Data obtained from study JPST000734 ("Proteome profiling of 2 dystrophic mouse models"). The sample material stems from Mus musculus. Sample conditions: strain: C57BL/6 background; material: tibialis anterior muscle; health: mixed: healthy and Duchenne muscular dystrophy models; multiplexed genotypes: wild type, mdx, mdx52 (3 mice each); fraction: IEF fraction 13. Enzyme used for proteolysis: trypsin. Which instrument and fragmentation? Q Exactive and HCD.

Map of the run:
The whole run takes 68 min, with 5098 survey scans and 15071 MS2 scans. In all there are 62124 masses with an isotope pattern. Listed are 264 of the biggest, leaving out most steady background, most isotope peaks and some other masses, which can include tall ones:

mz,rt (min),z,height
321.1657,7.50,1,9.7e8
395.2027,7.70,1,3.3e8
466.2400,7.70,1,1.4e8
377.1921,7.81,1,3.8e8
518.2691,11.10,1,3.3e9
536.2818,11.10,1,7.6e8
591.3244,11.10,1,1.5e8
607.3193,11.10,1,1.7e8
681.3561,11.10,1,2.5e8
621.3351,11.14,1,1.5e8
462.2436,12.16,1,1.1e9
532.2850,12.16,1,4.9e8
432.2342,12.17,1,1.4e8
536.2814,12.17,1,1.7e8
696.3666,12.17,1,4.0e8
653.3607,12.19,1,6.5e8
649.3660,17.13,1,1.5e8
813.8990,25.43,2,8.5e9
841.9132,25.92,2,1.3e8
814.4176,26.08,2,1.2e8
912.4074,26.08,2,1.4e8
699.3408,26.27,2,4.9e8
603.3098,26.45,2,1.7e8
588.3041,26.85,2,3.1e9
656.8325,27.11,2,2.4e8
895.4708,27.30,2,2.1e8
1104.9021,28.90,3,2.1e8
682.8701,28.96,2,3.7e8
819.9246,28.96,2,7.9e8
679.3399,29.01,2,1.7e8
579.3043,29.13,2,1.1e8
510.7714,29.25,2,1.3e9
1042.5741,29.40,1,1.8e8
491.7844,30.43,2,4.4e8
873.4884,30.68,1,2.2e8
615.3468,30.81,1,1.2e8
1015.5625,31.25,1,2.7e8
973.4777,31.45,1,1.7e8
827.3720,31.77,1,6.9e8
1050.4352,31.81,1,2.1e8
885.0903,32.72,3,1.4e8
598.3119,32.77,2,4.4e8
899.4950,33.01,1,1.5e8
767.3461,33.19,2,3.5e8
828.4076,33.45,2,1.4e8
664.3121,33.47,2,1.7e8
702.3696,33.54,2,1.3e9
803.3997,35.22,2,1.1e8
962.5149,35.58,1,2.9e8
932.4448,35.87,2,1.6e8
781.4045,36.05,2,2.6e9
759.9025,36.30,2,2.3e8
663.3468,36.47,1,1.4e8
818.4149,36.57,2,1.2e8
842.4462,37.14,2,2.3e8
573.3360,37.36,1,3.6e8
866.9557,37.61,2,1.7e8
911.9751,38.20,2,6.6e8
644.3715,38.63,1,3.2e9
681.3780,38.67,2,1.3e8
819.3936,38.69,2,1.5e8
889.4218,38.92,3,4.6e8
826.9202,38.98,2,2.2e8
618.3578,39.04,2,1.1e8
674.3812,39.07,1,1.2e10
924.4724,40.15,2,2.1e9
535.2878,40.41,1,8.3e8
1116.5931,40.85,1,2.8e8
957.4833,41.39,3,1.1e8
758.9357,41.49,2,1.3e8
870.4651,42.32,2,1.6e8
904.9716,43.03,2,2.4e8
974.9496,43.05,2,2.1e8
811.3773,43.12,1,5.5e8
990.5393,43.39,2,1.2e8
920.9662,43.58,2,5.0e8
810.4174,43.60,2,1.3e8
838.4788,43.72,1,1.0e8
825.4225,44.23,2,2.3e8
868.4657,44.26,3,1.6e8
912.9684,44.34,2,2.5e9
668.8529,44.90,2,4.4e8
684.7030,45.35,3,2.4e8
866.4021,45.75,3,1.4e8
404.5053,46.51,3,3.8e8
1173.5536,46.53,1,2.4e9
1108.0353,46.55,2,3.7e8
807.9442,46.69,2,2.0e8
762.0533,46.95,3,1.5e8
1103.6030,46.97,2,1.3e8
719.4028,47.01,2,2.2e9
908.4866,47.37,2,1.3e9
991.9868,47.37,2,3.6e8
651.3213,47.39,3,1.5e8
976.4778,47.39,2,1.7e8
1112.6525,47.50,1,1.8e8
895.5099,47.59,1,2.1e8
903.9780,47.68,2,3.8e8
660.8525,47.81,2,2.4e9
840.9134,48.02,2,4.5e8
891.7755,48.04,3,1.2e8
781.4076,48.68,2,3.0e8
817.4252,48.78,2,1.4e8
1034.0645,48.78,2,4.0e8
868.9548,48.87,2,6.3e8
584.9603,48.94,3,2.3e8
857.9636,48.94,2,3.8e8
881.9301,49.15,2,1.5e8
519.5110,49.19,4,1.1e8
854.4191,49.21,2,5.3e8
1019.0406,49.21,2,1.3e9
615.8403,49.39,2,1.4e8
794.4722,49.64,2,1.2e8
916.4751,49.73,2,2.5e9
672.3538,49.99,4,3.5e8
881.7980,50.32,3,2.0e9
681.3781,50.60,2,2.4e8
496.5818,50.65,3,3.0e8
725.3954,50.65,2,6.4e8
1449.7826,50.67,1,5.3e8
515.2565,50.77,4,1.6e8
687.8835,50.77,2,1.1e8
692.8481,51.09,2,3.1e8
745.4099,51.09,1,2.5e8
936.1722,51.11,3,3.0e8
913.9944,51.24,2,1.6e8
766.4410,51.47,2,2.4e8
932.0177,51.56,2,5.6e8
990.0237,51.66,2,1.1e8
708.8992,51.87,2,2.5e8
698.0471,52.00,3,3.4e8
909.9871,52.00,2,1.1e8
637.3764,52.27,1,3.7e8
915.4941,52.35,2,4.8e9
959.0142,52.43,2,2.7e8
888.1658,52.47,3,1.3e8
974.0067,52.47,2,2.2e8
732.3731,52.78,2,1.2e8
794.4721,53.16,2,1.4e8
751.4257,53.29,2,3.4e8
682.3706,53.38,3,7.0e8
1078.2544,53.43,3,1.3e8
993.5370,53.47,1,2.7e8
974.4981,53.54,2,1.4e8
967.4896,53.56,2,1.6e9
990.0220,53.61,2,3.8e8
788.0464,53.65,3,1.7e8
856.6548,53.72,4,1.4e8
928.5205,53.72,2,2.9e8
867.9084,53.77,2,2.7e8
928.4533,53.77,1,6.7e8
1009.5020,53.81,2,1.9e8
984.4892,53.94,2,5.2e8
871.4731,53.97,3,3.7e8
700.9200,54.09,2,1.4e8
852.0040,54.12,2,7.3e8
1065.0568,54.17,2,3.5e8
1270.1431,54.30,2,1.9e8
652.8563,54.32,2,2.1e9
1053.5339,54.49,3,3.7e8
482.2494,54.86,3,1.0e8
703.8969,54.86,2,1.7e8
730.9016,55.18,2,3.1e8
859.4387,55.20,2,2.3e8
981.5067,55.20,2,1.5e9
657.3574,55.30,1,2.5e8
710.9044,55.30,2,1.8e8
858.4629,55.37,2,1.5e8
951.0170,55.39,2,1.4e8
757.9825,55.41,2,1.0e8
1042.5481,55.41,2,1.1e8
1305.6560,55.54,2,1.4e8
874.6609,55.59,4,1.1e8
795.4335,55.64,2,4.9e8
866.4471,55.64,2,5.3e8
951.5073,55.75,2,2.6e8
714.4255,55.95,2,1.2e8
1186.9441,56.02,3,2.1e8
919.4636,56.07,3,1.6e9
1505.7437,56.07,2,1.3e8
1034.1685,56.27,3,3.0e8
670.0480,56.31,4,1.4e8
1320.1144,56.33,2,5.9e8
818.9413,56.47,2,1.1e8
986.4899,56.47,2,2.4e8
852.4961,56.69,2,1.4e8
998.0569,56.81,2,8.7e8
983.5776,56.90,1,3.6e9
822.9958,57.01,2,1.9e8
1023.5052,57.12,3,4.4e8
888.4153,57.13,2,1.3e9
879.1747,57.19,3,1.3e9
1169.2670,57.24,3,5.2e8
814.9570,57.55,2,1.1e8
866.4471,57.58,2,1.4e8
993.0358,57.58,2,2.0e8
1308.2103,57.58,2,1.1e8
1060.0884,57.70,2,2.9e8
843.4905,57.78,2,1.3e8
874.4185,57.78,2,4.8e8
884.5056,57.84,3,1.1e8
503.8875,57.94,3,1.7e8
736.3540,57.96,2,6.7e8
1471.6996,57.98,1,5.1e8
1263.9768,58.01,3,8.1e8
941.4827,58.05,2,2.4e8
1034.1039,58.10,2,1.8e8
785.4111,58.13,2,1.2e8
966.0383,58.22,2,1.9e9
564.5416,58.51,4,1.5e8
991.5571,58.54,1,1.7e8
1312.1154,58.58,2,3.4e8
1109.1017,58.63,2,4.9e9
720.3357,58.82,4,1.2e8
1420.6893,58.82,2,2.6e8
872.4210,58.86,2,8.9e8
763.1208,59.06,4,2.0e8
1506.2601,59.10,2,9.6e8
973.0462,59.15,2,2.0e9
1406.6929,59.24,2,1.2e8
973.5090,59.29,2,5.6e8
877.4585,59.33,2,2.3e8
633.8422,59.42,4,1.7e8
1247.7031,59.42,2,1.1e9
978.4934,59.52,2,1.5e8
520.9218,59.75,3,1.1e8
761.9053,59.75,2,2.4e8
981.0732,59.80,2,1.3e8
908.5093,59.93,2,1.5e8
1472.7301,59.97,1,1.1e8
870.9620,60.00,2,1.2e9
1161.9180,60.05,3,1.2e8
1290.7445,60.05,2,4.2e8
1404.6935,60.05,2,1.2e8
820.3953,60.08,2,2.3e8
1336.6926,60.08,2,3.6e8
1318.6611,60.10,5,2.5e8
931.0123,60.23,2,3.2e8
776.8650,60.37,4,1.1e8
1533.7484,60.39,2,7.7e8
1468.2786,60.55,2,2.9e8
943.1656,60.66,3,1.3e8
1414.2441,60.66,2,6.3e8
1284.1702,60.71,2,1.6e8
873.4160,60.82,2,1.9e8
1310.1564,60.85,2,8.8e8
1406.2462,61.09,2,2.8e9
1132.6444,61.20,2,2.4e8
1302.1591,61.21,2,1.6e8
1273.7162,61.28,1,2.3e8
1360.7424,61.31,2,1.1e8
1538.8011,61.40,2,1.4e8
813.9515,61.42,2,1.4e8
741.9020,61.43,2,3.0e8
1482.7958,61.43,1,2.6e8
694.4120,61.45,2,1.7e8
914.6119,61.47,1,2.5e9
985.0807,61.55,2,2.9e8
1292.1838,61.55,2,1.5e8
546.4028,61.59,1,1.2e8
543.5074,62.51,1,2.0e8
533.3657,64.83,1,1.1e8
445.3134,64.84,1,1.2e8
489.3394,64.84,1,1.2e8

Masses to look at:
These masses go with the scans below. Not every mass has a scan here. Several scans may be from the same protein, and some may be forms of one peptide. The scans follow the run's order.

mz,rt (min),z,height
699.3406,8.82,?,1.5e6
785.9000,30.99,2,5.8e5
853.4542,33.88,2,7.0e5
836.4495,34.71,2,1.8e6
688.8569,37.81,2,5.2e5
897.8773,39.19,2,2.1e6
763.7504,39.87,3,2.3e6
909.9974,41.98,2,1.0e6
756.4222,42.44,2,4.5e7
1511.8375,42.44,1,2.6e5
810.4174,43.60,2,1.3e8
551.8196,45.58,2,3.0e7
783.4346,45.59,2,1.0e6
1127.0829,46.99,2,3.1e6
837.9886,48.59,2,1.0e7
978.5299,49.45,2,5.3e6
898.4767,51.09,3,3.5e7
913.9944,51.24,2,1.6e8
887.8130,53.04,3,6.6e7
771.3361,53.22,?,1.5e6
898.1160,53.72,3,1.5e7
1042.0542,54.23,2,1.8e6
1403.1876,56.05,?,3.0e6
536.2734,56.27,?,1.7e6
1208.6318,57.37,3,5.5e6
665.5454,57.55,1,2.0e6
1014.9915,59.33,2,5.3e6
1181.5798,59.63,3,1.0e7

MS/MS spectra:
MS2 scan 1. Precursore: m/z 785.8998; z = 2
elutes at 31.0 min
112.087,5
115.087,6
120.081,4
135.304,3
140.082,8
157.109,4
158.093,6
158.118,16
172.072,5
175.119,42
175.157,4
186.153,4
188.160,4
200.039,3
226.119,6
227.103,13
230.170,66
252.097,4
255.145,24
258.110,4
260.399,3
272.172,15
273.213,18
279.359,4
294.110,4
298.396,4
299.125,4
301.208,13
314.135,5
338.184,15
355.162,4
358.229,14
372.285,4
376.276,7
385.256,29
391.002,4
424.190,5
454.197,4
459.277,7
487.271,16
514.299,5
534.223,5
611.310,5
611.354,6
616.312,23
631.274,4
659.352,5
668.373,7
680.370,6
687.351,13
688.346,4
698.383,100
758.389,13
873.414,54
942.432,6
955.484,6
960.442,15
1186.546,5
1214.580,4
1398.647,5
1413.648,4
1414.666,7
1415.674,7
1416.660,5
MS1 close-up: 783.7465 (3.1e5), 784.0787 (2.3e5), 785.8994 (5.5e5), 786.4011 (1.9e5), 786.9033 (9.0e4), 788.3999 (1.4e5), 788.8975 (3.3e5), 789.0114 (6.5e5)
Proposed peptides: {"(tmt)-AGEEAADSPELPR": "secure"}
Source protein: Ferredoxin-2, mitochondrial (Fdx2, Q9CPW2)
Fragment annotation:
R-17 immonium: 112.087
y1-18: 157.109
y1-17: 158.093
y1: 175.119
internal-PE: 227.103
whole tag: 230.170
y2-17: 255.145
internal-AAD: 258.110
y2: 272.172
a1: 273.213
b1: 301.208
internal-SPE: 314.135
b2: 358.229
y3: 385.256
a3: 459.277
b3: 487.271
y4: 514.299
y5: 611.354
b4: 616.312
a5: 659.352
y6-18: 680.370
b5: 687.351
y6: 698.383
b6: 758.389
b7: 873.414
b8-18: 942.432
y9: 955.484
b8: 960.442
b10: 1186.546

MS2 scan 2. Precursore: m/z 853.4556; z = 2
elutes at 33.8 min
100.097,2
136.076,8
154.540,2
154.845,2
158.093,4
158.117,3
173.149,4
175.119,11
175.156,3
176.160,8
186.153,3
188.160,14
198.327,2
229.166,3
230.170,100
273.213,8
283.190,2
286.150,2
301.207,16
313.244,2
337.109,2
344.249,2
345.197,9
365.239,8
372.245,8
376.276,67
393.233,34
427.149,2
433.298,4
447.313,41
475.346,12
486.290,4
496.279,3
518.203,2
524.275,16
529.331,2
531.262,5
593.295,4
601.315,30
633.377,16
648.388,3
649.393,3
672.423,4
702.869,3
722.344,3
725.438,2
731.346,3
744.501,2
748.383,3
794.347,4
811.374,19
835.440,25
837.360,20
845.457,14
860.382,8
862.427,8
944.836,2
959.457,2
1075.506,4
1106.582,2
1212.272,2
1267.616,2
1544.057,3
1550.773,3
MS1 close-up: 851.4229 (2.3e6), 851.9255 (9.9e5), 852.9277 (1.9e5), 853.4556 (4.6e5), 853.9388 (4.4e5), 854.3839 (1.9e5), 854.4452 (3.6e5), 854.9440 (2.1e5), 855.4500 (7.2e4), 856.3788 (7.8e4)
Proposed peptides: {"(tmt)-DGEAEEVVTNGK(tmt)": "secure"}
Source protein: Protein-arginine deiminase type-2 (Padi2, Q08642)
Fragment annotation:
whole tag: 230.170
b1: 345.197
y1: 376.276
y2: 433.298
y3-18: 529.331
b3: 531.262
y4: 648.388
b5: 731.346
b6: 860.382
b7: 959.457

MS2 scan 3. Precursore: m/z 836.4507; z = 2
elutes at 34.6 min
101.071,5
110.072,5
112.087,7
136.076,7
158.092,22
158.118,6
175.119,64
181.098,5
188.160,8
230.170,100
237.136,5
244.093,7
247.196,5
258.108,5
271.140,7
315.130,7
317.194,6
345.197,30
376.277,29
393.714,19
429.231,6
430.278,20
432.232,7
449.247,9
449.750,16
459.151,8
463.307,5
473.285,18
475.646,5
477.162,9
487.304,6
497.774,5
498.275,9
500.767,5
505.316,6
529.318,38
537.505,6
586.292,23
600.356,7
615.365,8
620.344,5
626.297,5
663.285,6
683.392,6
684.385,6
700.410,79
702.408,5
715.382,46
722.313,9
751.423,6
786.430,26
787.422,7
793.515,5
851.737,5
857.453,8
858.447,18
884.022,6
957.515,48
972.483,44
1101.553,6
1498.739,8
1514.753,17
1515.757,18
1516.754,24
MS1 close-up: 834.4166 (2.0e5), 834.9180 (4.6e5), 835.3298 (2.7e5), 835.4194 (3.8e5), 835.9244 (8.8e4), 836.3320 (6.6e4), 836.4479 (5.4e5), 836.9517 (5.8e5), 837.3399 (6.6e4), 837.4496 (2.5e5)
Proposed peptides: {"(tmt)-AK(succ)ADAADQAALAAR": "probable"}
Source protein: Junctophilin-1 (Jph1, Q9ET80)
Fragment annotation:
Q immonium: 101.071
R-17 immonium: 112.087
y1-17: 158.092
y1: 175.119
whole tag: 230.170
internal-DQ: 244.093
internal-ADA: 258.108
internal-QAA: 271.140
internal-ADQ: 315.130
y3: 317.194
y4: 430.278
b2: 529.318
b9^2+: 586.292
b3: 600.356
y7: 700.410
b4: 715.382
b6: 857.453
y10: 957.515
b7: 972.483

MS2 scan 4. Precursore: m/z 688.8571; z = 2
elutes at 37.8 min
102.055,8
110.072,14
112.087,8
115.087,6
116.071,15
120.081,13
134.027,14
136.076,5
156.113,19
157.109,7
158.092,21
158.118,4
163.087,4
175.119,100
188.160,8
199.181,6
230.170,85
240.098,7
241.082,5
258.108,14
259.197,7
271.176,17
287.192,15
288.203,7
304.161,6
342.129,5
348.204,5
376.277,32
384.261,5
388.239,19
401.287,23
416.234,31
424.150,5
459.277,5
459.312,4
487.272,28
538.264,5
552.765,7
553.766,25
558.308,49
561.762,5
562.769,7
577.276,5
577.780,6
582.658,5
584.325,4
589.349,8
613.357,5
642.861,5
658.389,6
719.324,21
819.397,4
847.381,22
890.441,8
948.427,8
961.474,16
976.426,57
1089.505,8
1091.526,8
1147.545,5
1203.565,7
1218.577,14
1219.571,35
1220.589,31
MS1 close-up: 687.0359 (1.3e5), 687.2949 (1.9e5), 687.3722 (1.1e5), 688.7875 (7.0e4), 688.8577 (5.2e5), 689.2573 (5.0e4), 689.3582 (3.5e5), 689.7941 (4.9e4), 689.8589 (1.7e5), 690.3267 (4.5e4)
Proposed peptides: {"(tmt)-GEAAC(cam)Q(deam)ELLR": "secure"}
Source protein: Nucleolar protein 3 (Nol3, Q9D1X0)
Fragment annotation:
E immonium: 102.055
R-17 immonium: 112.087
y1-18: 157.109
y1-17: 158.092
y1: 175.119
whole tag: 230.170
a1: 259.197
y2-17: 271.176
b1: 287.192
y2: 288.203
y3-17: 384.261
a2: 388.239
y3: 401.287
b2: 416.234
a3: 459.277
b3: 487.272
b4: 558.308
y6: 819.397
b6: 847.381
y7: 890.441
a7: 948.427
y8: 961.474
b7: 976.426
b8: 1089.505

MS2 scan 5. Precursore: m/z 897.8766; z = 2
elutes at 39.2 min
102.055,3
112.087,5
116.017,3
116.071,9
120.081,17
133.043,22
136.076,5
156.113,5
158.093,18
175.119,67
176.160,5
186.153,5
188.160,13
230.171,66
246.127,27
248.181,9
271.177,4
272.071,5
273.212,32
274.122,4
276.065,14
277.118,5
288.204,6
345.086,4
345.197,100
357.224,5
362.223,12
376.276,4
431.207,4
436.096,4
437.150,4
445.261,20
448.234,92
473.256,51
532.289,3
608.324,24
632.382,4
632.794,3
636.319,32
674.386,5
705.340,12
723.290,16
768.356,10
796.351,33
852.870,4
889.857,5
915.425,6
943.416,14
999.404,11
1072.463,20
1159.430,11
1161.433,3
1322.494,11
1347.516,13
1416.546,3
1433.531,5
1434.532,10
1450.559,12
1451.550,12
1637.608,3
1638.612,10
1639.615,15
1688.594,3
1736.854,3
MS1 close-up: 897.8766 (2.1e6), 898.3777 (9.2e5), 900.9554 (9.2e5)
Proposed peptides: {"(tmt)-DQYC(cam)FEC(cam)DC(cam)IR": "secure"}
Source protein: Histone-lysine N-methyltransferase SMYD3 (Smyd3, Q9CWR2)
Fragment annotation:
E immonium: 102.055
R-17 immonium: 112.087
F immonium: 120.081
C(cam) immonium: 133.043
Y immonium: 136.076
y1-17: 158.093
y1: 175.119
whole tag: 230.171
internal-C(cam)I-28: 246.127
y2-17: 271.177
internal-C(cam)I: 274.122
internal-C(cam)D: 276.065
internal-FE: 277.118
y2: 288.204
b1: 345.197
y3-17: 431.207
internal-C(cam)DC(cam): 436.096
internal-C(cam)FE: 437.150
a2: 445.261
y3: 448.234
b2: 473.256
a3: 608.324
b3: 636.319
y5: 723.290
a4: 768.356
b4: 796.351
a5: 915.425
b5: 943.416
y7: 999.404
b6: 1072.463
y8: 1159.430
y9: 1322.494
b8: 1347.516
y10-17: 1433.531
y10: 1450.559

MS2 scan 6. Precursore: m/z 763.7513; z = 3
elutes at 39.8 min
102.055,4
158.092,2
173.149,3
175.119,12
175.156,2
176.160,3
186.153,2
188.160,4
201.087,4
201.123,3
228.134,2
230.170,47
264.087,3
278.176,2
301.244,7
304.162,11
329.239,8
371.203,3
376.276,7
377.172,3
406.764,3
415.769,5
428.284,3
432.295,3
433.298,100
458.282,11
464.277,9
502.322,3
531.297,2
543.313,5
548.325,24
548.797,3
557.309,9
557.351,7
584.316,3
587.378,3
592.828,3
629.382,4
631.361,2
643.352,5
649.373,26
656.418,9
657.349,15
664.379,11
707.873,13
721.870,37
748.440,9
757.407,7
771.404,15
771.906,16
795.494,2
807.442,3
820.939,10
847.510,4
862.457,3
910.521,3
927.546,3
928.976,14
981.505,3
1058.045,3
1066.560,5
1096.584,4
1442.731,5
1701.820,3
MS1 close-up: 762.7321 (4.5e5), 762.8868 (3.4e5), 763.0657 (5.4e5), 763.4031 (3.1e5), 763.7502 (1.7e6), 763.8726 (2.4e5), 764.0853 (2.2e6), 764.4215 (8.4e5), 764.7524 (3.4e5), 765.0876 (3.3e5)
Proposed peptides: {"(tmt)-VEVVRDGEAEEVVTN(deam)GK(tmt)": "secure"}
Source protein: Protein-arginine deiminase type-2 (Padi2, Q08642)
Fragment annotation:
E immonium: 102.055
internal-EA: 201.087
internal-VT: 201.123
whole tag: 230.170
a1: 301.244
b1: 329.239
internal-VRD: 371.203
y1: 376.276
b5^2+: 406.764
y2: 433.298
b2: 458.282
b6^2+: 464.277
y3-17: 531.297
y3: 548.325
b8-17^2+: 548.797
b8^2+: 557.309
b3: 557.351
b9-17^2+: 584.316
b9^2+: 592.828
y4-18: 631.361
y4: 649.373
b4: 656.418
b10^2+: 657.349
b11^2+: 721.870
y5: 748.440
b12^2+: 771.404
b12^2+ isotope: 771.906
b5-17: 795.494
b13^2+: 820.939
y6: 847.510
b14-18^2+: 862.457
b6-17: 910.521
b6: 927.546
b15^2+: 928.976
b8-17: 1096.584
b11: 1442.731

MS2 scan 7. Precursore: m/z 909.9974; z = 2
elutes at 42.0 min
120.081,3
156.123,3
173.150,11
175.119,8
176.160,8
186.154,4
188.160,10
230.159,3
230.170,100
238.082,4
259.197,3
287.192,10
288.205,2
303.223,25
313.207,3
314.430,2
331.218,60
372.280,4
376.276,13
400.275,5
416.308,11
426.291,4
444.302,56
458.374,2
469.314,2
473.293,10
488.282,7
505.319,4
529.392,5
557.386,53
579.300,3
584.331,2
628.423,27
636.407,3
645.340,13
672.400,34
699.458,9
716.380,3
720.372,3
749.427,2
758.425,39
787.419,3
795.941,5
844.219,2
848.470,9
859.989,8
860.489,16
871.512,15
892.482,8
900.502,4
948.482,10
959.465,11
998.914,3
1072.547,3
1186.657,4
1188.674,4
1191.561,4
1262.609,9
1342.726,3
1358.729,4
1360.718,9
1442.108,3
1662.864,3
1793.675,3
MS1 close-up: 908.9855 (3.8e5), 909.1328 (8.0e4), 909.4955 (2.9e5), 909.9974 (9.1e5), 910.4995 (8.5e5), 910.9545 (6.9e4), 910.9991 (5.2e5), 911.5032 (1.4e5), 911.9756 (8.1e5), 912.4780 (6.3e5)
Proposed peptides: {"(tmt)-TLLAAGDK(succ)DGDGK(tmt)": "probable"}
Source protein: Parvalbumin alpha (Pvalb, P32848)
Fragment annotation:
whole tag: 230.170
a1: 303.223
b1: 331.218
y1: 376.276
a2: 416.308
b2-18: 426.291
b2: 444.302
a3: 529.392
b3: 557.386
b4: 628.423
b5: 699.458
y5: 720.372
b7: 871.512
y6: 948.482
y9: 1191.561
y10: 1262.609

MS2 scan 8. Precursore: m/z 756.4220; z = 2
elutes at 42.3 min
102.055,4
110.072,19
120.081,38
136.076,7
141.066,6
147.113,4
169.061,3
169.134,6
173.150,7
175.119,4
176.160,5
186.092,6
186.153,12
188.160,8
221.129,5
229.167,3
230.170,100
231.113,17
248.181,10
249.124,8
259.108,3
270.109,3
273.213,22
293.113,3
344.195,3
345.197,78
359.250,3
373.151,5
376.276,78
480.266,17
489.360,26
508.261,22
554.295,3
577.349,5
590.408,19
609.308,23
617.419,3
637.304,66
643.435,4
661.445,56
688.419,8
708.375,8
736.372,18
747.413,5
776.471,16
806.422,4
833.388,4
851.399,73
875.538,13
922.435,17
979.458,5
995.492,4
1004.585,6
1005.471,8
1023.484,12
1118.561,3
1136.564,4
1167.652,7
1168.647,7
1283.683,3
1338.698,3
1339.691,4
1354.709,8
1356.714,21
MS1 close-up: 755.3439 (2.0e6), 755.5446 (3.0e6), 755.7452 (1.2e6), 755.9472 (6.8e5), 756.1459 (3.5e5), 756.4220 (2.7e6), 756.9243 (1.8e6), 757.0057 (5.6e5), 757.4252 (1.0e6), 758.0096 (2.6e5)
Proposed peptides: {"(tmt)-DYEVDATLK(tmt)": "secure"}
Source protein: Collagen alpha-2(I) chain (Col1a2, Q01149)
Fragment annotation:
E immonium: 102.055
Y immonium: 136.076
whole tag: 230.170
internal-YE: 293.113
b1: 345.197
y1-17: 359.250
y1: 376.276
a2: 480.266
y2: 489.360
b2: 508.261
y3: 590.408
a3: 609.308
b3: 637.304
y4-18: 643.435
y4: 661.445
a4: 708.375
b4: 736.372
parent-18^2+: 747.413
y5: 776.471
b5-18: 833.388
b5: 851.399
y6: 875.538
b6: 922.435
a7: 995.492
y7: 1004.585
b7-18: 1005.471
b7: 1023.484
b8-18: 1118.561
b8: 1136.564
y8: 1167.652
y8 isotope: 1168.647

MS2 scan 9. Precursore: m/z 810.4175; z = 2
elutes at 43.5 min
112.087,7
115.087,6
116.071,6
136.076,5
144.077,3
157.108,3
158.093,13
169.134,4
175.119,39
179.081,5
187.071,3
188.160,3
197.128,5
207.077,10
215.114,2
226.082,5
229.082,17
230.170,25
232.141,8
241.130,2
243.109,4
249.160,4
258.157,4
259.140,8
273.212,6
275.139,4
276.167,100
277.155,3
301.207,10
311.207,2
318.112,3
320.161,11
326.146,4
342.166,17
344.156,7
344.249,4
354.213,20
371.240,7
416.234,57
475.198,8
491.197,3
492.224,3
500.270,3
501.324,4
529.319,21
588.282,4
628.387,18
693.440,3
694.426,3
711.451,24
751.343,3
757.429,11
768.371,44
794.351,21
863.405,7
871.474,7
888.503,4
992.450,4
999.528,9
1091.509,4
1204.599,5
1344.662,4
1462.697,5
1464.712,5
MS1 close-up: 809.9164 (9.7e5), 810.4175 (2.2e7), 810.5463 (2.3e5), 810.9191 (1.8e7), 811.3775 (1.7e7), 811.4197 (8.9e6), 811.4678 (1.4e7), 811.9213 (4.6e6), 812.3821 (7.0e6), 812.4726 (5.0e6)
Proposed peptides: {"(tmt)-ADIVENQVMDTR": "secure"}
Source protein: Glutathione S-transferase Mu 1 (Gstm1, P10649)
Fragment annotation:
R-17 immonium: 112.087
y1-18: 157.108
y1-17: 158.093
y1: 175.119
internal-NQ-28: 215.114
whole tag: 230.170
internal-NQ: 243.109
y2-18: 258.157
y2-17: 259.140
a1: 273.212
y2: 276.167
b1: 301.207
b2: 416.234
a3: 501.324
b3: 529.319
b4: 628.387
b5: 757.429
y7: 863.405
b6: 871.474
y8: 992.450
b7: 999.528
y9: 1091.509
y10: 1204.599
b10: 1344.662

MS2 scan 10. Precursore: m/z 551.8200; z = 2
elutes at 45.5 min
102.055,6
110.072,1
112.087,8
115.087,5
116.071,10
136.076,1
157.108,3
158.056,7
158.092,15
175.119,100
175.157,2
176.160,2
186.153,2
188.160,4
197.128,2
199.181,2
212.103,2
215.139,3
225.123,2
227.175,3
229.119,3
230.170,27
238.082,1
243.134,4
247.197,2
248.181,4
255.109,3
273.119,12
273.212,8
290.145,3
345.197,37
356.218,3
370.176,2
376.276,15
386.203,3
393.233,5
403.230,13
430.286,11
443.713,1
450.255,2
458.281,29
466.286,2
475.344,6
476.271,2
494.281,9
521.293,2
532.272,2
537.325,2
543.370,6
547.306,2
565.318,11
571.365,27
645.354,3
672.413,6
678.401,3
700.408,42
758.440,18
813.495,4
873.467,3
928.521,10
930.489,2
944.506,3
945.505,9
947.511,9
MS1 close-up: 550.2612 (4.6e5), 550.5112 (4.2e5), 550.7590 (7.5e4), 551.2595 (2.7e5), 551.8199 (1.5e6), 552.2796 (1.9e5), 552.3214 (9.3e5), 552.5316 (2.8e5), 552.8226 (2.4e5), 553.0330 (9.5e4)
Proposed peptides: {"(tmt)-DLLEIDR": "secure"}
Source protein: Transmembrane anterior posterior transformation protein 1 (Tapt1, Q4VBD2)
Fragment annotation:
E immonium: 102.055
R-17 immonium: 112.087
y1-18: 157.108
y1-17: 158.092
y1: 175.119
internal-LL-28: 199.181
internal-LE-28: 215.139
internal-LE-18: 225.123
internal-LL: 227.175
internal-ID: 229.119
whole tag: 230.170
internal-LE: 243.134
y2-17: 273.119
y2: 290.145
b1: 345.197
internal-LLE: 356.218
y3-17: 386.203
y3: 403.230
a2: 430.286
b2: 458.281
y4: 532.272
a3: 543.370
b3: 571.365
y5: 645.354
a4: 672.413
b4: 700.408
y6: 758.440
b5: 813.495
b6: 928.521

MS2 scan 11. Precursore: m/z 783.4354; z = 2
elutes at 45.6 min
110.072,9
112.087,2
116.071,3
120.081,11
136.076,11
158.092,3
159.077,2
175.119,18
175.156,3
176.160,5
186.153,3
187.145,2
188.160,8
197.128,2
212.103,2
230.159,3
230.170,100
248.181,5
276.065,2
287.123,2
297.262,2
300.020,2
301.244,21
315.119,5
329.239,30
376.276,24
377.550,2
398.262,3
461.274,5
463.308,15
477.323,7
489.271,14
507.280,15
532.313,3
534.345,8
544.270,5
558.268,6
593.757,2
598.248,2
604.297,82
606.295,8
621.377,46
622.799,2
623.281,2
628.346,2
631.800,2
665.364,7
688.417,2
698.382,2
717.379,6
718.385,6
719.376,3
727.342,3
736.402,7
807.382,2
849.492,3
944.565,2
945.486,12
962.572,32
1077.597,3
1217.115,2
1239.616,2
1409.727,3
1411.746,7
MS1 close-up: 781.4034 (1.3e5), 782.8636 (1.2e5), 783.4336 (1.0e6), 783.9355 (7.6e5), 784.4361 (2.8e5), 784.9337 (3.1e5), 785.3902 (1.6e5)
Proposed peptides: {"(tmt)-VC(cam)N(deam)LIDSGTK(tmt)": "secure"}
Source protein: Methylmalonate-semialdehyde/malonate-semialdehyde dehydrogenase [acylating], mitochondrial (Aldh6a1, Q9EQ20)
Fragment annotation:
internal-GT: 159.077
whole tag: 230.170
internal-C(cam)N(deam): 276.065
a1: 301.244
b1: 329.239
y1: 376.276
a2: 461.274
y2: 477.323
b2: 489.271
y3: 534.345
b3: 604.297
y4: 621.377
b4: 717.379
y5-17: 719.376
y5: 736.402
y6: 849.492
y7-18: 944.565
b6: 945.486
y7: 962.572
y8: 1077.597

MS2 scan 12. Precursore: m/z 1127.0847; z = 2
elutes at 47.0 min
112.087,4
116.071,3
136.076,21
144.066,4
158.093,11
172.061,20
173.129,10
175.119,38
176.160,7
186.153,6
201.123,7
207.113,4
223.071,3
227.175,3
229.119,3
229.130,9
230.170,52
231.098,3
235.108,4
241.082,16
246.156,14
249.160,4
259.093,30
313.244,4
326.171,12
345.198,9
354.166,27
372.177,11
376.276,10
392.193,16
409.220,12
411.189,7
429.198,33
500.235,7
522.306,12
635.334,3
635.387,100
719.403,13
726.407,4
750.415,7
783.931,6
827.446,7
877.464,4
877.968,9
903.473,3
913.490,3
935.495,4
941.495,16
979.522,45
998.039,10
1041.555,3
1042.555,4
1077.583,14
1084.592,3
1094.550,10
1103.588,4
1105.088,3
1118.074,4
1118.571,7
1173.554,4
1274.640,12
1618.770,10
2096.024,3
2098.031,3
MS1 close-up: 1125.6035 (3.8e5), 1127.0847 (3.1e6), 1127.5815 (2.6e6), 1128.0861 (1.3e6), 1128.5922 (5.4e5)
Proposed peptides: {"(tmt)-ASIGATSNK(succ)DTQDILYAR": "uncertain"}
Source protein: Citramalyl-CoA lyase, mitochondrial (Clybl, Q8R4N0), if the peptide is right
Fragment annotation:
R-17 immonium: 112.087
Y immonium: 136.076
y1-17: 158.093
internal-SI-28: 173.129
y1: 175.119
internal-SI: 201.123
internal-YA-28: 207.113
internal-IL: 227.175
internal-DI: 229.119
y2-17: 229.130
whole tag: 230.170
internal-YA: 235.108
y2: 246.156
y3-17: 392.193
y3: 409.220
y4: 522.306
y5: 635.387
y6: 750.415
b8-18: 913.490
y8: 979.522
y9: 1094.550
parent-18^2+: 1118.074
parent-17^2+: 1118.571
b10: 1274.640
b13: 1618.770

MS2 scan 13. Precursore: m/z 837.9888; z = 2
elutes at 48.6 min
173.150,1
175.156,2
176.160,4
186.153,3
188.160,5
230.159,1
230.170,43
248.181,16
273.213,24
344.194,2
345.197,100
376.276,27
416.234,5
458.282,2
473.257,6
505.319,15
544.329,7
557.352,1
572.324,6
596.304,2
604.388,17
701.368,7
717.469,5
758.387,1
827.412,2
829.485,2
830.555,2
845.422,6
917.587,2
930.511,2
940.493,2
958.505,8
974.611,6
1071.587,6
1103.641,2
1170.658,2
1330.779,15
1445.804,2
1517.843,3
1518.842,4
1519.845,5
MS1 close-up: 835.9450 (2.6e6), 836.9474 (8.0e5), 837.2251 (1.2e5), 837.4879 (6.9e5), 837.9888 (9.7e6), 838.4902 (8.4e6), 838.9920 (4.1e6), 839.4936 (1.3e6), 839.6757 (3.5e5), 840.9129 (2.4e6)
Proposed peptides: {"(tmt)-N(deam)AGVEGSLIVEK(tmt)": "secure"}
Source protein: 60 kDa heat shock protein, mitochondrial (Hspd1, P63038)
Fragment annotation:
whole tag: 230.170
b1: 345.197
y1: 376.276
b2: 416.234
b3: 473.257
y2: 505.319
a4: 544.329
b4: 572.324
y3: 604.388
b5: 701.368
y4: 717.469
b6: 758.387
b7-18: 827.412
y5: 830.555
b7: 845.422
y6: 917.587
a8: 930.511
b8-18: 940.493
b8: 958.505
y7: 974.611
b9: 1071.587
b10: 1170.658
y11: 1330.779

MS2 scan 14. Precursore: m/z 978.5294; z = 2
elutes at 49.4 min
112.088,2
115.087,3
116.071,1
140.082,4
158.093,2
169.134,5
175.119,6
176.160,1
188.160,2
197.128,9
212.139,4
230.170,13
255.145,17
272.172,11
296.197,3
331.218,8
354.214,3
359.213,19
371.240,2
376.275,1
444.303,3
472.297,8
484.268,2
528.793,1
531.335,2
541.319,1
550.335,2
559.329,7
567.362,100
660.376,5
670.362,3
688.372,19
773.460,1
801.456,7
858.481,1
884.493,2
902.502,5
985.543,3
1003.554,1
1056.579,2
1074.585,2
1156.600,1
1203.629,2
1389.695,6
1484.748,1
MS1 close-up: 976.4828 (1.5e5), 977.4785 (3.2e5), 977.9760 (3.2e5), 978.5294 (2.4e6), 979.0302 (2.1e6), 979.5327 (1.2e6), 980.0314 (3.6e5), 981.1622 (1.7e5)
Proposed peptides: {"(tmt)-ELSEITTAEADPVVPR": "secure"}
Source protein: Hamartin (Tsc1, Q9EP53)
Fragment annotation:
R-17 immonium: 112.088
y1-17: 158.093
internal-PV-28: 169.134
y1: 175.119
internal-PV: 197.128
whole tag: 230.170
y2-17: 255.145
y2: 272.172
internal-PVV: 296.197
a1: 331.218
y3-17: 354.214
b1: 359.213
y3: 371.240
a2: 444.303
b2: 472.297
a3: 531.335
b3-18: 541.319
y5-17: 550.335
b3: 559.329
y5: 567.362
a4: 660.376
b4-18: 670.362
b4: 688.372
a5: 773.460
b5: 801.456
b6-18: 884.493
b6: 902.502
b7-18: 985.543
b7: 1003.554
b8-18: 1056.579
b8: 1074.585
b9: 1203.629
b11: 1389.695
y14: 1484.748

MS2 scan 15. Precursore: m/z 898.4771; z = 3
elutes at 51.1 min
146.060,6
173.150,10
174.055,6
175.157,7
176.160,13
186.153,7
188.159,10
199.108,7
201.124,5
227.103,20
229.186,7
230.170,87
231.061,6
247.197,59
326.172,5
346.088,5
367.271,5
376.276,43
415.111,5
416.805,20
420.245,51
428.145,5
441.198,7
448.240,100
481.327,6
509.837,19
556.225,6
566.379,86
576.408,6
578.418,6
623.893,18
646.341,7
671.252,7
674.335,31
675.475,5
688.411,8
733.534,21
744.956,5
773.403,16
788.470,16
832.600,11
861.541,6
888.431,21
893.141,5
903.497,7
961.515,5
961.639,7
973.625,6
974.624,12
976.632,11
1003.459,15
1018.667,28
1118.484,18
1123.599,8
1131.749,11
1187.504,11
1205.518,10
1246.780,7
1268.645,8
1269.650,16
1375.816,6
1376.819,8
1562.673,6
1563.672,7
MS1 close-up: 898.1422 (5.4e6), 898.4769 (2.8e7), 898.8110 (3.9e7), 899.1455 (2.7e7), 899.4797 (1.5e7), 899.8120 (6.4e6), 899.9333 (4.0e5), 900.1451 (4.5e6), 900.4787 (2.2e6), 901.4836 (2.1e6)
Proposed peptides: {"(tmt)-W(diox)PEVDDDSIEDLGEVK(tmt)K(tmt)": "probable"}
Source protein: Density-regulated protein (Denr, Q9CQJ6)
Fragment annotation:
internal-PE-28: 199.108
internal-SI: 201.124
internal-PE: 227.103
whole tag: 230.170
internal-DD: 231.061
internal-PEV: 326.172
internal-DDD: 346.088
y2^2+: 367.271
y1: 376.276
y3^2+: 416.805
a1: 420.245
internal-PEVD: 441.198
b1: 448.240
y4^2+: 481.327
y5^2+: 509.837
internal-PEVDD: 556.225
y6^2+: 566.379
y7^2+: 623.893
a3: 646.341
internal-PEVDDD: 671.252
b3: 674.335
y8^2+: 688.411
y2: 733.534
y9^2+: 744.956
b4: 773.403
y10^2+: 788.470
y3: 832.600
b5: 888.431
y12^2+: 903.497
y4: 961.639
b6: 1003.459
y5: 1018.667
b7: 1118.484
y16^2+: 1123.599
y6: 1131.749
b8-18: 1187.504
b8: 1205.518
y7: 1246.780
y8: 1375.816
y8 isotope: 1376.819
b11: 1562.673
b11 isotope: 1563.672

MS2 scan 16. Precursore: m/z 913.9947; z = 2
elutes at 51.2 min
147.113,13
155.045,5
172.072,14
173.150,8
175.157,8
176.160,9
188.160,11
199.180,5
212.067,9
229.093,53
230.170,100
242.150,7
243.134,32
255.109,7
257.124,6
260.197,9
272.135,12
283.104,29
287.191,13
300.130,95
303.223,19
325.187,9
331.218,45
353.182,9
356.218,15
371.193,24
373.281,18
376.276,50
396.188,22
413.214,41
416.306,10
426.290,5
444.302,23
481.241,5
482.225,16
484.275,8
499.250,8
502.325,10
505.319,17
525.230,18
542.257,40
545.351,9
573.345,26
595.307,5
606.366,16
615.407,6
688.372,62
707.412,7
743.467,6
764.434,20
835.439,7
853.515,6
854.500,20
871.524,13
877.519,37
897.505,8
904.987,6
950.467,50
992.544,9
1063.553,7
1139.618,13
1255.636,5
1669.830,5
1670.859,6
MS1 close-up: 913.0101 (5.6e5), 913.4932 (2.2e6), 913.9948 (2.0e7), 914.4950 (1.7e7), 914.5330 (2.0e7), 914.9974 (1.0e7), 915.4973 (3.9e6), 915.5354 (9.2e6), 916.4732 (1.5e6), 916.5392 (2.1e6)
Proposed peptides: {"(tmt)-TLEDFDLGTTEK(tmt)": "secure"}
Source protein: Citramalyl-CoA lyase, mitochondrial (Clybl, Q8R4N0)
Fragment annotation:
whole tag: 230.170
a1: 303.223
b1: 331.218
y1: 376.276
a2: 416.306
b2-18: 426.290
b2: 444.302
y2: 505.319
a3: 545.351
b3: 573.345
y3: 606.366
b4: 688.372
y4: 707.412
y5: 764.434
b5: 835.439
y6: 877.519
parent-18^2+: 904.987
b6: 950.467
y7: 992.544
b7: 1063.553
y8: 1139.618

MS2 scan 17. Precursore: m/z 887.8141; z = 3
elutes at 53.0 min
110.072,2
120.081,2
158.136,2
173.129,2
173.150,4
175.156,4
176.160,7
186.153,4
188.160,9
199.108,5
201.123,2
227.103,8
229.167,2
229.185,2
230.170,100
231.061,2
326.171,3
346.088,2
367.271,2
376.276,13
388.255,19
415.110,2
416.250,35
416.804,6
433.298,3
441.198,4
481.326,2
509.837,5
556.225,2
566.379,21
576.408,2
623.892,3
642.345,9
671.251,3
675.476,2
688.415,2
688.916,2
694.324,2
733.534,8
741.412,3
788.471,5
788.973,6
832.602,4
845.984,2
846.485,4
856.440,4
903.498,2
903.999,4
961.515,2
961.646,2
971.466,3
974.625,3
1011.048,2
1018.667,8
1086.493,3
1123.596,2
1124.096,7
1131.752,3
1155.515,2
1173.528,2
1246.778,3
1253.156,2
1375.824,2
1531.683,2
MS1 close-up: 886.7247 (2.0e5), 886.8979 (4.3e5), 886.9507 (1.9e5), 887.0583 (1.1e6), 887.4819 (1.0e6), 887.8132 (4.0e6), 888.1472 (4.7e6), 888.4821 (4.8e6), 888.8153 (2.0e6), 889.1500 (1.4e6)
Compared with scan 15, this peptide measures about 31.99 Da lighter. The peaks in common include scan 15's y6^2+, y7, y7^2+, y8, y8^2+, y10^2+, y12^2+ and y16^2+. Moved by the same mass: scan 15's b1 to 416.250, b3 to 642.345, b4 to 741.412, b5 to 856.440, b6 to 971.466.
Proposed peptides: {"(tmt)-WPEVDDDSIEDLGEVK(tmt)K(tmt)": "secure"}
Source protein: Density-regulated protein (Denr, Q9CQJ6)
Fragment annotation:
internal-SI-28: 173.129
internal-PE-28: 199.108
internal-SI: 201.123
internal-PE: 227.103
whole tag: 230.170
internal-DD: 231.061
internal-PEV: 326.171
internal-DDD: 346.088
y2^2+: 367.271
y1: 376.276
a1: 388.255
b1: 416.250
y3^2+: 416.804
internal-PEVD: 441.198
y4^2+: 481.326
y5^2+: 509.837
internal-PEVDD: 556.225
y6^2+: 566.379
y7^2+: 623.892
b3: 642.345
internal-PEVDDD: 671.251
y8^2+: 688.415
y8^2+ isotope: 688.916
y2: 733.534
b4: 741.412
y10^2+: 788.471
y10^2+ isotope: 788.973
y3: 832.602
y11^2+: 845.984
y11^2+ isotope: 846.485
b5: 856.440
y12^2+: 903.498
y4: 961.646
b6: 971.466
y5: 1018.667
b7: 1086.493
y16^2+: 1123.596
y6: 1131.752
b8-18: 1155.515
b8: 1173.528
y7: 1246.778
y8: 1375.824

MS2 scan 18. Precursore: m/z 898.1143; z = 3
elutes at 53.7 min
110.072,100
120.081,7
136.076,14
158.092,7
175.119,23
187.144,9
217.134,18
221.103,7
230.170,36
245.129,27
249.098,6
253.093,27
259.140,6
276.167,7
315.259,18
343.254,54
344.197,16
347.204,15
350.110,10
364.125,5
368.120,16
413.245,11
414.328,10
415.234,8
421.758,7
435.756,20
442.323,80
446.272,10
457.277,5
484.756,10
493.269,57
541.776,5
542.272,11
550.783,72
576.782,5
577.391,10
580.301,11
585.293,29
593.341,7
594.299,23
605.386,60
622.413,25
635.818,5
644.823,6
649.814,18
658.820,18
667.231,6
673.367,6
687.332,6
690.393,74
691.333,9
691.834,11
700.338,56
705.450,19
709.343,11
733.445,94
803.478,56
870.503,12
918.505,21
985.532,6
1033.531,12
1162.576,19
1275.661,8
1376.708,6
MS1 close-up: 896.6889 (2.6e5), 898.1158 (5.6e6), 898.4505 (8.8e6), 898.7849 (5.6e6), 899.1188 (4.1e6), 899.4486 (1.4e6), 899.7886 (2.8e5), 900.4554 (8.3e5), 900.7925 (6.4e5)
Proposed peptides: {"(tmt)-LVYQHDDSETIEDDIPFVATR": "secure"}
Source protein: Chondroitin sulfate proteoglycan 4 (Cspg4, Q8VHY0)
Fragment annotation:
H immonium: 110.072
F immonium: 120.081
Y immonium: 136.076
y1-17: 158.092
y1: 175.119
internal-PF-28: 217.134
whole tag: 230.170
internal-PF: 245.129
internal-HD: 253.093
y2-17: 259.140
y2: 276.167
a1: 315.259
b1: 343.254
internal-PFV: 344.197
y3: 347.204
internal-HDD: 368.120
a2: 414.328
internal-PFVA: 415.234
b5^2+: 435.756
b2: 442.323
y4: 446.272
internal-IPFV: 457.277
b6-17^2+: 484.756
b6^2+: 493.269
b7-18^2+: 541.776
b7-17^2+: 542.272
b7^2+: 550.783
a3: 577.391
b8-18^2+: 585.293
y5: 593.341
b8^2+: 594.299
b3: 605.386
b9-18^2+: 649.814
b9^2+: 658.820
y6-17: 673.367
y6: 690.393
b10-18^2+: 700.338
a4: 705.450
b10^2+: 709.343
b4: 733.445
y7: 803.478
b5: 870.503
y8: 918.505
b6: 985.532
y9: 1033.531
y10: 1162.576
y11: 1275.661
y12: 1376.708

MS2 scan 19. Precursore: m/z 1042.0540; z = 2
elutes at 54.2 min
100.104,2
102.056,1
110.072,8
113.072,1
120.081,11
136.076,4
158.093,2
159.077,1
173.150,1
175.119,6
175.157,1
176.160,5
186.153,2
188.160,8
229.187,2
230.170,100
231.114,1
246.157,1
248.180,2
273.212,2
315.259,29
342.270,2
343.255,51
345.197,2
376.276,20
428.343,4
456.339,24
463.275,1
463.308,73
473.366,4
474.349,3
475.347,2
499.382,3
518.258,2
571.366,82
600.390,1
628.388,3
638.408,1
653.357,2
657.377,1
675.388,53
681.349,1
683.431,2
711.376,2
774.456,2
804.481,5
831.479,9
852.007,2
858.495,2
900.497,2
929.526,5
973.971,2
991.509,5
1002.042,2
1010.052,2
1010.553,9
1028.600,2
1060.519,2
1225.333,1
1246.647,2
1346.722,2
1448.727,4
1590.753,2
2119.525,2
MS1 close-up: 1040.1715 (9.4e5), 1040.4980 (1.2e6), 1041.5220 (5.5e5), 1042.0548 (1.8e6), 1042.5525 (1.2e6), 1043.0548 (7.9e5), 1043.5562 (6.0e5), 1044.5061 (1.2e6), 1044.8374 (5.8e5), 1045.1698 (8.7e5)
Proposed peptides: {"(tmt)-ILDGM(ox)FAVC(cam)GVPDSK(tmt)": "secure"}
Source protein: Histidine--tRNA ligase, cytoplasmic (Hars1, Q61035)
Fragment annotation:
F immonium: 120.081
whole tag: 230.170
a1: 315.259
b1: 343.255
y1: 376.276
a2: 428.343
b2: 456.339
y2: 463.308
b3: 571.366
a4: 600.390
b4: 628.388
y4-18: 657.377
y4: 675.388
y5: 774.456
y6: 831.479
b6-64: 858.495
b7-64: 929.526
y7: 991.509
parent-64^2+: 1010.052
b8-64: 1028.600

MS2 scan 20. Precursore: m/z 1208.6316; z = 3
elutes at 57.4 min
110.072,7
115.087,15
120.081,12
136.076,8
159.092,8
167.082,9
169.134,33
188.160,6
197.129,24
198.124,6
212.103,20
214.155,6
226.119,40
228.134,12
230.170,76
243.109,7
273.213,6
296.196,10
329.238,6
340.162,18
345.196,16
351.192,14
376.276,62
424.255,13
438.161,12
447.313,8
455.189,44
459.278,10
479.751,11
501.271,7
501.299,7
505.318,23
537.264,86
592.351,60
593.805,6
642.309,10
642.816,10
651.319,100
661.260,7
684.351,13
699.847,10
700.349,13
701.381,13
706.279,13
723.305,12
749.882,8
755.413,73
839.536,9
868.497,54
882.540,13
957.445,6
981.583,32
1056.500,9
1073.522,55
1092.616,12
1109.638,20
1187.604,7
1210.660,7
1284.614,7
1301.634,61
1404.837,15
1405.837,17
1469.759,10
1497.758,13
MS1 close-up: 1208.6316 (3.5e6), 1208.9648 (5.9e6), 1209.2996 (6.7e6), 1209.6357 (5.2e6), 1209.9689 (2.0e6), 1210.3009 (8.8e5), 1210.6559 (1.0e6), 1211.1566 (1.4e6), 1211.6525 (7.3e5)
Proposed peptides: {"(tmt)-DRAEWADIDPVPQNDGPNPVVQIIYSEK(tmt)": "secure"}
Source protein: Protein farnesyltransferase/geranylgeranyltransferase type-1 subunit alpha (Fnta, Q61239)
Fragment annotation:
Y immonium: 136.076
W immonium: 159.092
internal-PV-28: 169.134
internal-PV: 197.129
internal-PQ-28: 198.124
internal-PN: 212.103
internal-PQ: 226.119
internal-VQ: 228.134
whole tag: 230.170
internal-QN: 243.109
internal-PVV: 296.196
internal-PQN: 340.162
b1: 345.196
b4^2+: 351.192
y1: 376.276
internal-PVVQ: 424.255
internal-PQND: 455.189
b6^2+: 479.751
b2: 501.299
y2: 505.318
b7^2+: 537.264
y3: 592.351
b8^2+: 593.805
b9-18^2+: 642.309
b9-18^2+ isotope: 642.816
b9^2+: 651.319
b4-17: 684.351
b10^2+: 699.847
b10^2+ isotope: 700.349
b4: 701.381
y4: 755.413
y5: 868.497
y6: 981.583
b7-17: 1056.500
b7: 1073.522
y7-17: 1092.616
y7: 1109.638
b9-17: 1284.614
b9: 1301.634
y10: 1404.837
y10 isotope: 1405.837
a11: 1469.759
b11: 1497.758

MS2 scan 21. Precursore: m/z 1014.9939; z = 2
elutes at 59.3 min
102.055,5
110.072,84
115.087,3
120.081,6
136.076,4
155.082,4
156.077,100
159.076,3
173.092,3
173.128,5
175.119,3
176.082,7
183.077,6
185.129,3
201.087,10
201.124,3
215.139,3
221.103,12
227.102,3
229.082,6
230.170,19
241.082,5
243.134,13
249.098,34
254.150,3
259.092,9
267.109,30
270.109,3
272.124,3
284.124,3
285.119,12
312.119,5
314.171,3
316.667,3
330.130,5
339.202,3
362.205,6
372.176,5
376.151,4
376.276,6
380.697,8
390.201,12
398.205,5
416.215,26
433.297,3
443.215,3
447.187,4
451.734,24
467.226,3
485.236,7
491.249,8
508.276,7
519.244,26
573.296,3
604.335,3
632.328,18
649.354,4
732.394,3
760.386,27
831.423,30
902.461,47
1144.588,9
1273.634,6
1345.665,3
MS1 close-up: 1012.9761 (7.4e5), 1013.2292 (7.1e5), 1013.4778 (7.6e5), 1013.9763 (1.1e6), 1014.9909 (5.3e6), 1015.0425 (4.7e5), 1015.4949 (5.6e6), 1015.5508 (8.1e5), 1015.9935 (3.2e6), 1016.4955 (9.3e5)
Proposed peptides: {"(tmt)-C(cam)ELQAALEEAEASLEH": "uncertain", "(tmt)-C(cam)EIQAALEEAEASLEH": "uncertain"}
Source protein: Myosin-2 (Myh2, G3UW82) (or a close relative)
Fragment annotation for the first candidate:
E immonium: 102.055
H immonium: 110.072
y1: 156.077
internal-AS: 159.076
internal-EA-28: 173.092
internal-SL-28: 173.128
internal-EA-18: 183.077
internal-AL: 185.129
internal-EA: 201.087
internal-SL: 201.124
internal-EL-28: 215.139
whole tag: 230.170
internal-EE-18: 241.082
internal-EL: 243.134
internal-EE: 259.092
y2-18: 267.109
internal-AEA: 272.124
y2: 285.119
internal-EEA-18: 312.119
internal-ALE: 314.171
internal-EEA: 330.130
a1: 362.205
internal-LEE: 372.176
b1: 390.201
y3: 398.205
internal-ALEE: 443.215
y4-18: 467.226
y4: 485.236
a2: 491.249
b2: 519.244
a3: 604.335
b3: 632.328
a4: 732.394
b4: 760.386
b5: 831.423
b6: 902.461
b8: 1144.588
b9: 1273.634

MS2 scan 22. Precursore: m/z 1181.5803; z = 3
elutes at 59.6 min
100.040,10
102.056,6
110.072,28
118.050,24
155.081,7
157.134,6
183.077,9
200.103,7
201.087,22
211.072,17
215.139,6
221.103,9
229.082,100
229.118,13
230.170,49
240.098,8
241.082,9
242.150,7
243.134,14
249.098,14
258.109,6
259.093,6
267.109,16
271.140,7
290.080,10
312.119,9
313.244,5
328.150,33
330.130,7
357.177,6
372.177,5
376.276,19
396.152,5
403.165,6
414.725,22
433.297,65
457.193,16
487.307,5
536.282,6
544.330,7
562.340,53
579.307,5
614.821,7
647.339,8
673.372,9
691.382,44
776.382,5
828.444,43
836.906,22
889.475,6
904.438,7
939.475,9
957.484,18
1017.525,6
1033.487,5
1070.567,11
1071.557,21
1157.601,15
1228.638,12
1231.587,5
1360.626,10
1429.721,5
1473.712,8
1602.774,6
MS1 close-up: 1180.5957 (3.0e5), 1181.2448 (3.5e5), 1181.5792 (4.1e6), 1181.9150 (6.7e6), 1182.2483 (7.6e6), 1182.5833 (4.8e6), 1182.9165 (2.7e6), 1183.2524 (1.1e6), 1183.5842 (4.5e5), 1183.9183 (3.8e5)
Proposed peptides: {"(tmt)-QVEQEK(succ)C(cam)ELQAALEEAEASLEHEEGK(tmt)": "uncertain", "(tmt)-QVEQEK(succ)C(cam)EIQAALEEAEASLEHEEGK(tmt)": "uncertain"}
Source protein: Myosin-2 (Myh2, G3UW82) (or a close relative)
Fragment annotation for the first candidate:
E immonium: 102.056
H immonium: 110.072
internal-EA-18: 183.077
internal-QA: 200.103
internal-EA: 201.087
internal-EL-28: 215.139
internal-VE: 229.118
whole tag: 230.170
internal-EQ-18: 240.098
internal-EE-18: 241.082
internal-LQ: 242.150
internal-EL: 243.134
internal-EH-18: 249.098
internal-EQ: 258.109
internal-EE: 259.093
internal-EH: 267.109
internal-QAA: 271.140
internal-C(cam)E: 290.080
internal-EEA-18: 312.119
internal-EEA: 330.130
internal-VEQ: 357.177
internal-LEE: 372.177
y1: 376.276
internal-EHE: 396.152
internal-C(cam)EL: 403.165
y5^2+: 414.725
y2: 433.297
b6^2+: 536.282
y3-18: 544.330
y3: 562.340
y8^2+: 579.307
y9^2+: 614.821
y4-18: 673.372
y4: 691.382
y5: 828.444
b11^2+: 836.906
y6-18: 939.475
y6: 957.484
y7: 1070.567
b6: 1071.557
y8: 1157.601
y9: 1228.638
b7: 1231.587
b8: 1360.626
b9: 1473.712

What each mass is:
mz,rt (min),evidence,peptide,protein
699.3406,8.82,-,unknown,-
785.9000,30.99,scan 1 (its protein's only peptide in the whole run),(tmt)-AGEEAADSPELPR,Fdx2 (rests on one peptide)
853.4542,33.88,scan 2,(tmt)-DGEAEEVVTNGK(tmt),Padi2
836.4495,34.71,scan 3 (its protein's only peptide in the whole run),(tmt)-AK(succ)ADAADQAALAAR,Jph1 (rests on one peptide)
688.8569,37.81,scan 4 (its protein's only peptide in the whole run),(tmt)-GEAAC(cam)Q(deam)ELLR,Nol3 (rests on one peptide)
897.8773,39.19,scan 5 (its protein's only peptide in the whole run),(tmt)-DQYC(cam)FEC(cam)DC(cam)IR,Smyd3 (rests on one peptide)
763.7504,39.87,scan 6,(tmt)-VEVVRDGEAEEVVTN(deam)GK(tmt),Padi2
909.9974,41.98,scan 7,(tmt)-TLLAAGDK(succ)DGDGK(tmt),Pvalb
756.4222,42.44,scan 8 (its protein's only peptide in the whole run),(tmt)-DYEVDATLK(tmt),Col1a2 (rests on one peptide)
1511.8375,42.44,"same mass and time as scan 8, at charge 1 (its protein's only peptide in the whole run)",(tmt)-DYEVDATLK(tmt),Col1a2 (rests on one peptide)
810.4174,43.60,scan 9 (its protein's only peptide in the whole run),(tmt)-ADIVENQVMDTR,Gstm1 (rests on one peptide)
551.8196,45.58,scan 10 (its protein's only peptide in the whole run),(tmt)-DLLEIDR,Tapt1 (rests on one peptide)
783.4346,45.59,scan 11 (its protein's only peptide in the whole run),(tmt)-VC(cam)N(deam)LIDSGTK(tmt),Aldh6a1 (rests on one peptide)
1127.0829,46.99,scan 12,(tmt)-ASIGATSNK(succ)DTQDILYAR (only a guess),"Clybl, if the peptide is right"
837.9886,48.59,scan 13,(tmt)-N(deam)AGVEGSLIVEK(tmt),Hspd1
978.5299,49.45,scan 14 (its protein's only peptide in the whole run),(tmt)-ELSEITTAEADPVVPR,Tsc1 (rests on one peptide)
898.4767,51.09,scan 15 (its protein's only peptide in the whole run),(tmt)-W(diox)PEVDDDSIEDLGEVK(tmt)K(tmt),Denr (rests on one peptide)
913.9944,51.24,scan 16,(tmt)-TLEDFDLGTTEK(tmt),Clybl
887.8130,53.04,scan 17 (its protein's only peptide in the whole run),(tmt)-WPEVDDDSIEDLGEVK(tmt)K(tmt),Denr (rests on one peptide)
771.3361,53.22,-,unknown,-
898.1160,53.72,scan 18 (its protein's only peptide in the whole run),(tmt)-LVYQHDDSETIEDDIPFVATR,Cspg4 (rests on one peptide)
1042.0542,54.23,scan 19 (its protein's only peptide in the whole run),(tmt)-ILDGM(ox)FAVC(cam)GVPDSK(tmt),Hars1 (rests on one peptide)
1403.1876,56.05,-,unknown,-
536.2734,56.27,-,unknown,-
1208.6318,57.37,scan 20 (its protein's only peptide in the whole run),(tmt)-DRAEWADIDPVPQNDGPNPVVQIIYSEK(tmt),Fnta (rests on one peptide)
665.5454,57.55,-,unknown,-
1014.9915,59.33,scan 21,(tmt)-C(cam)ELQAALEEAEASLEH (I or L uncertain),Myh2 (or a close relative)
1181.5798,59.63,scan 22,(tmt)-QVEQEK(succ)C(cam)ELQAALEEAEASLEHEEGK(tmt) (I or L uncertain),Myh2 (or a close relative)

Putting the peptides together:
- Scans 2 and 6: 2 peptides of Protein-arginine deiminase type-2 (Padi2, Q08642). These scans cover residues 58-74 of its 673 residues.
- Scans 21 and 22: 2 peptides of Myosin-2 (Myh2, G3UW82). These scans cover residues 1539-1564 of its 1942 residues. Each could also come from a close relative.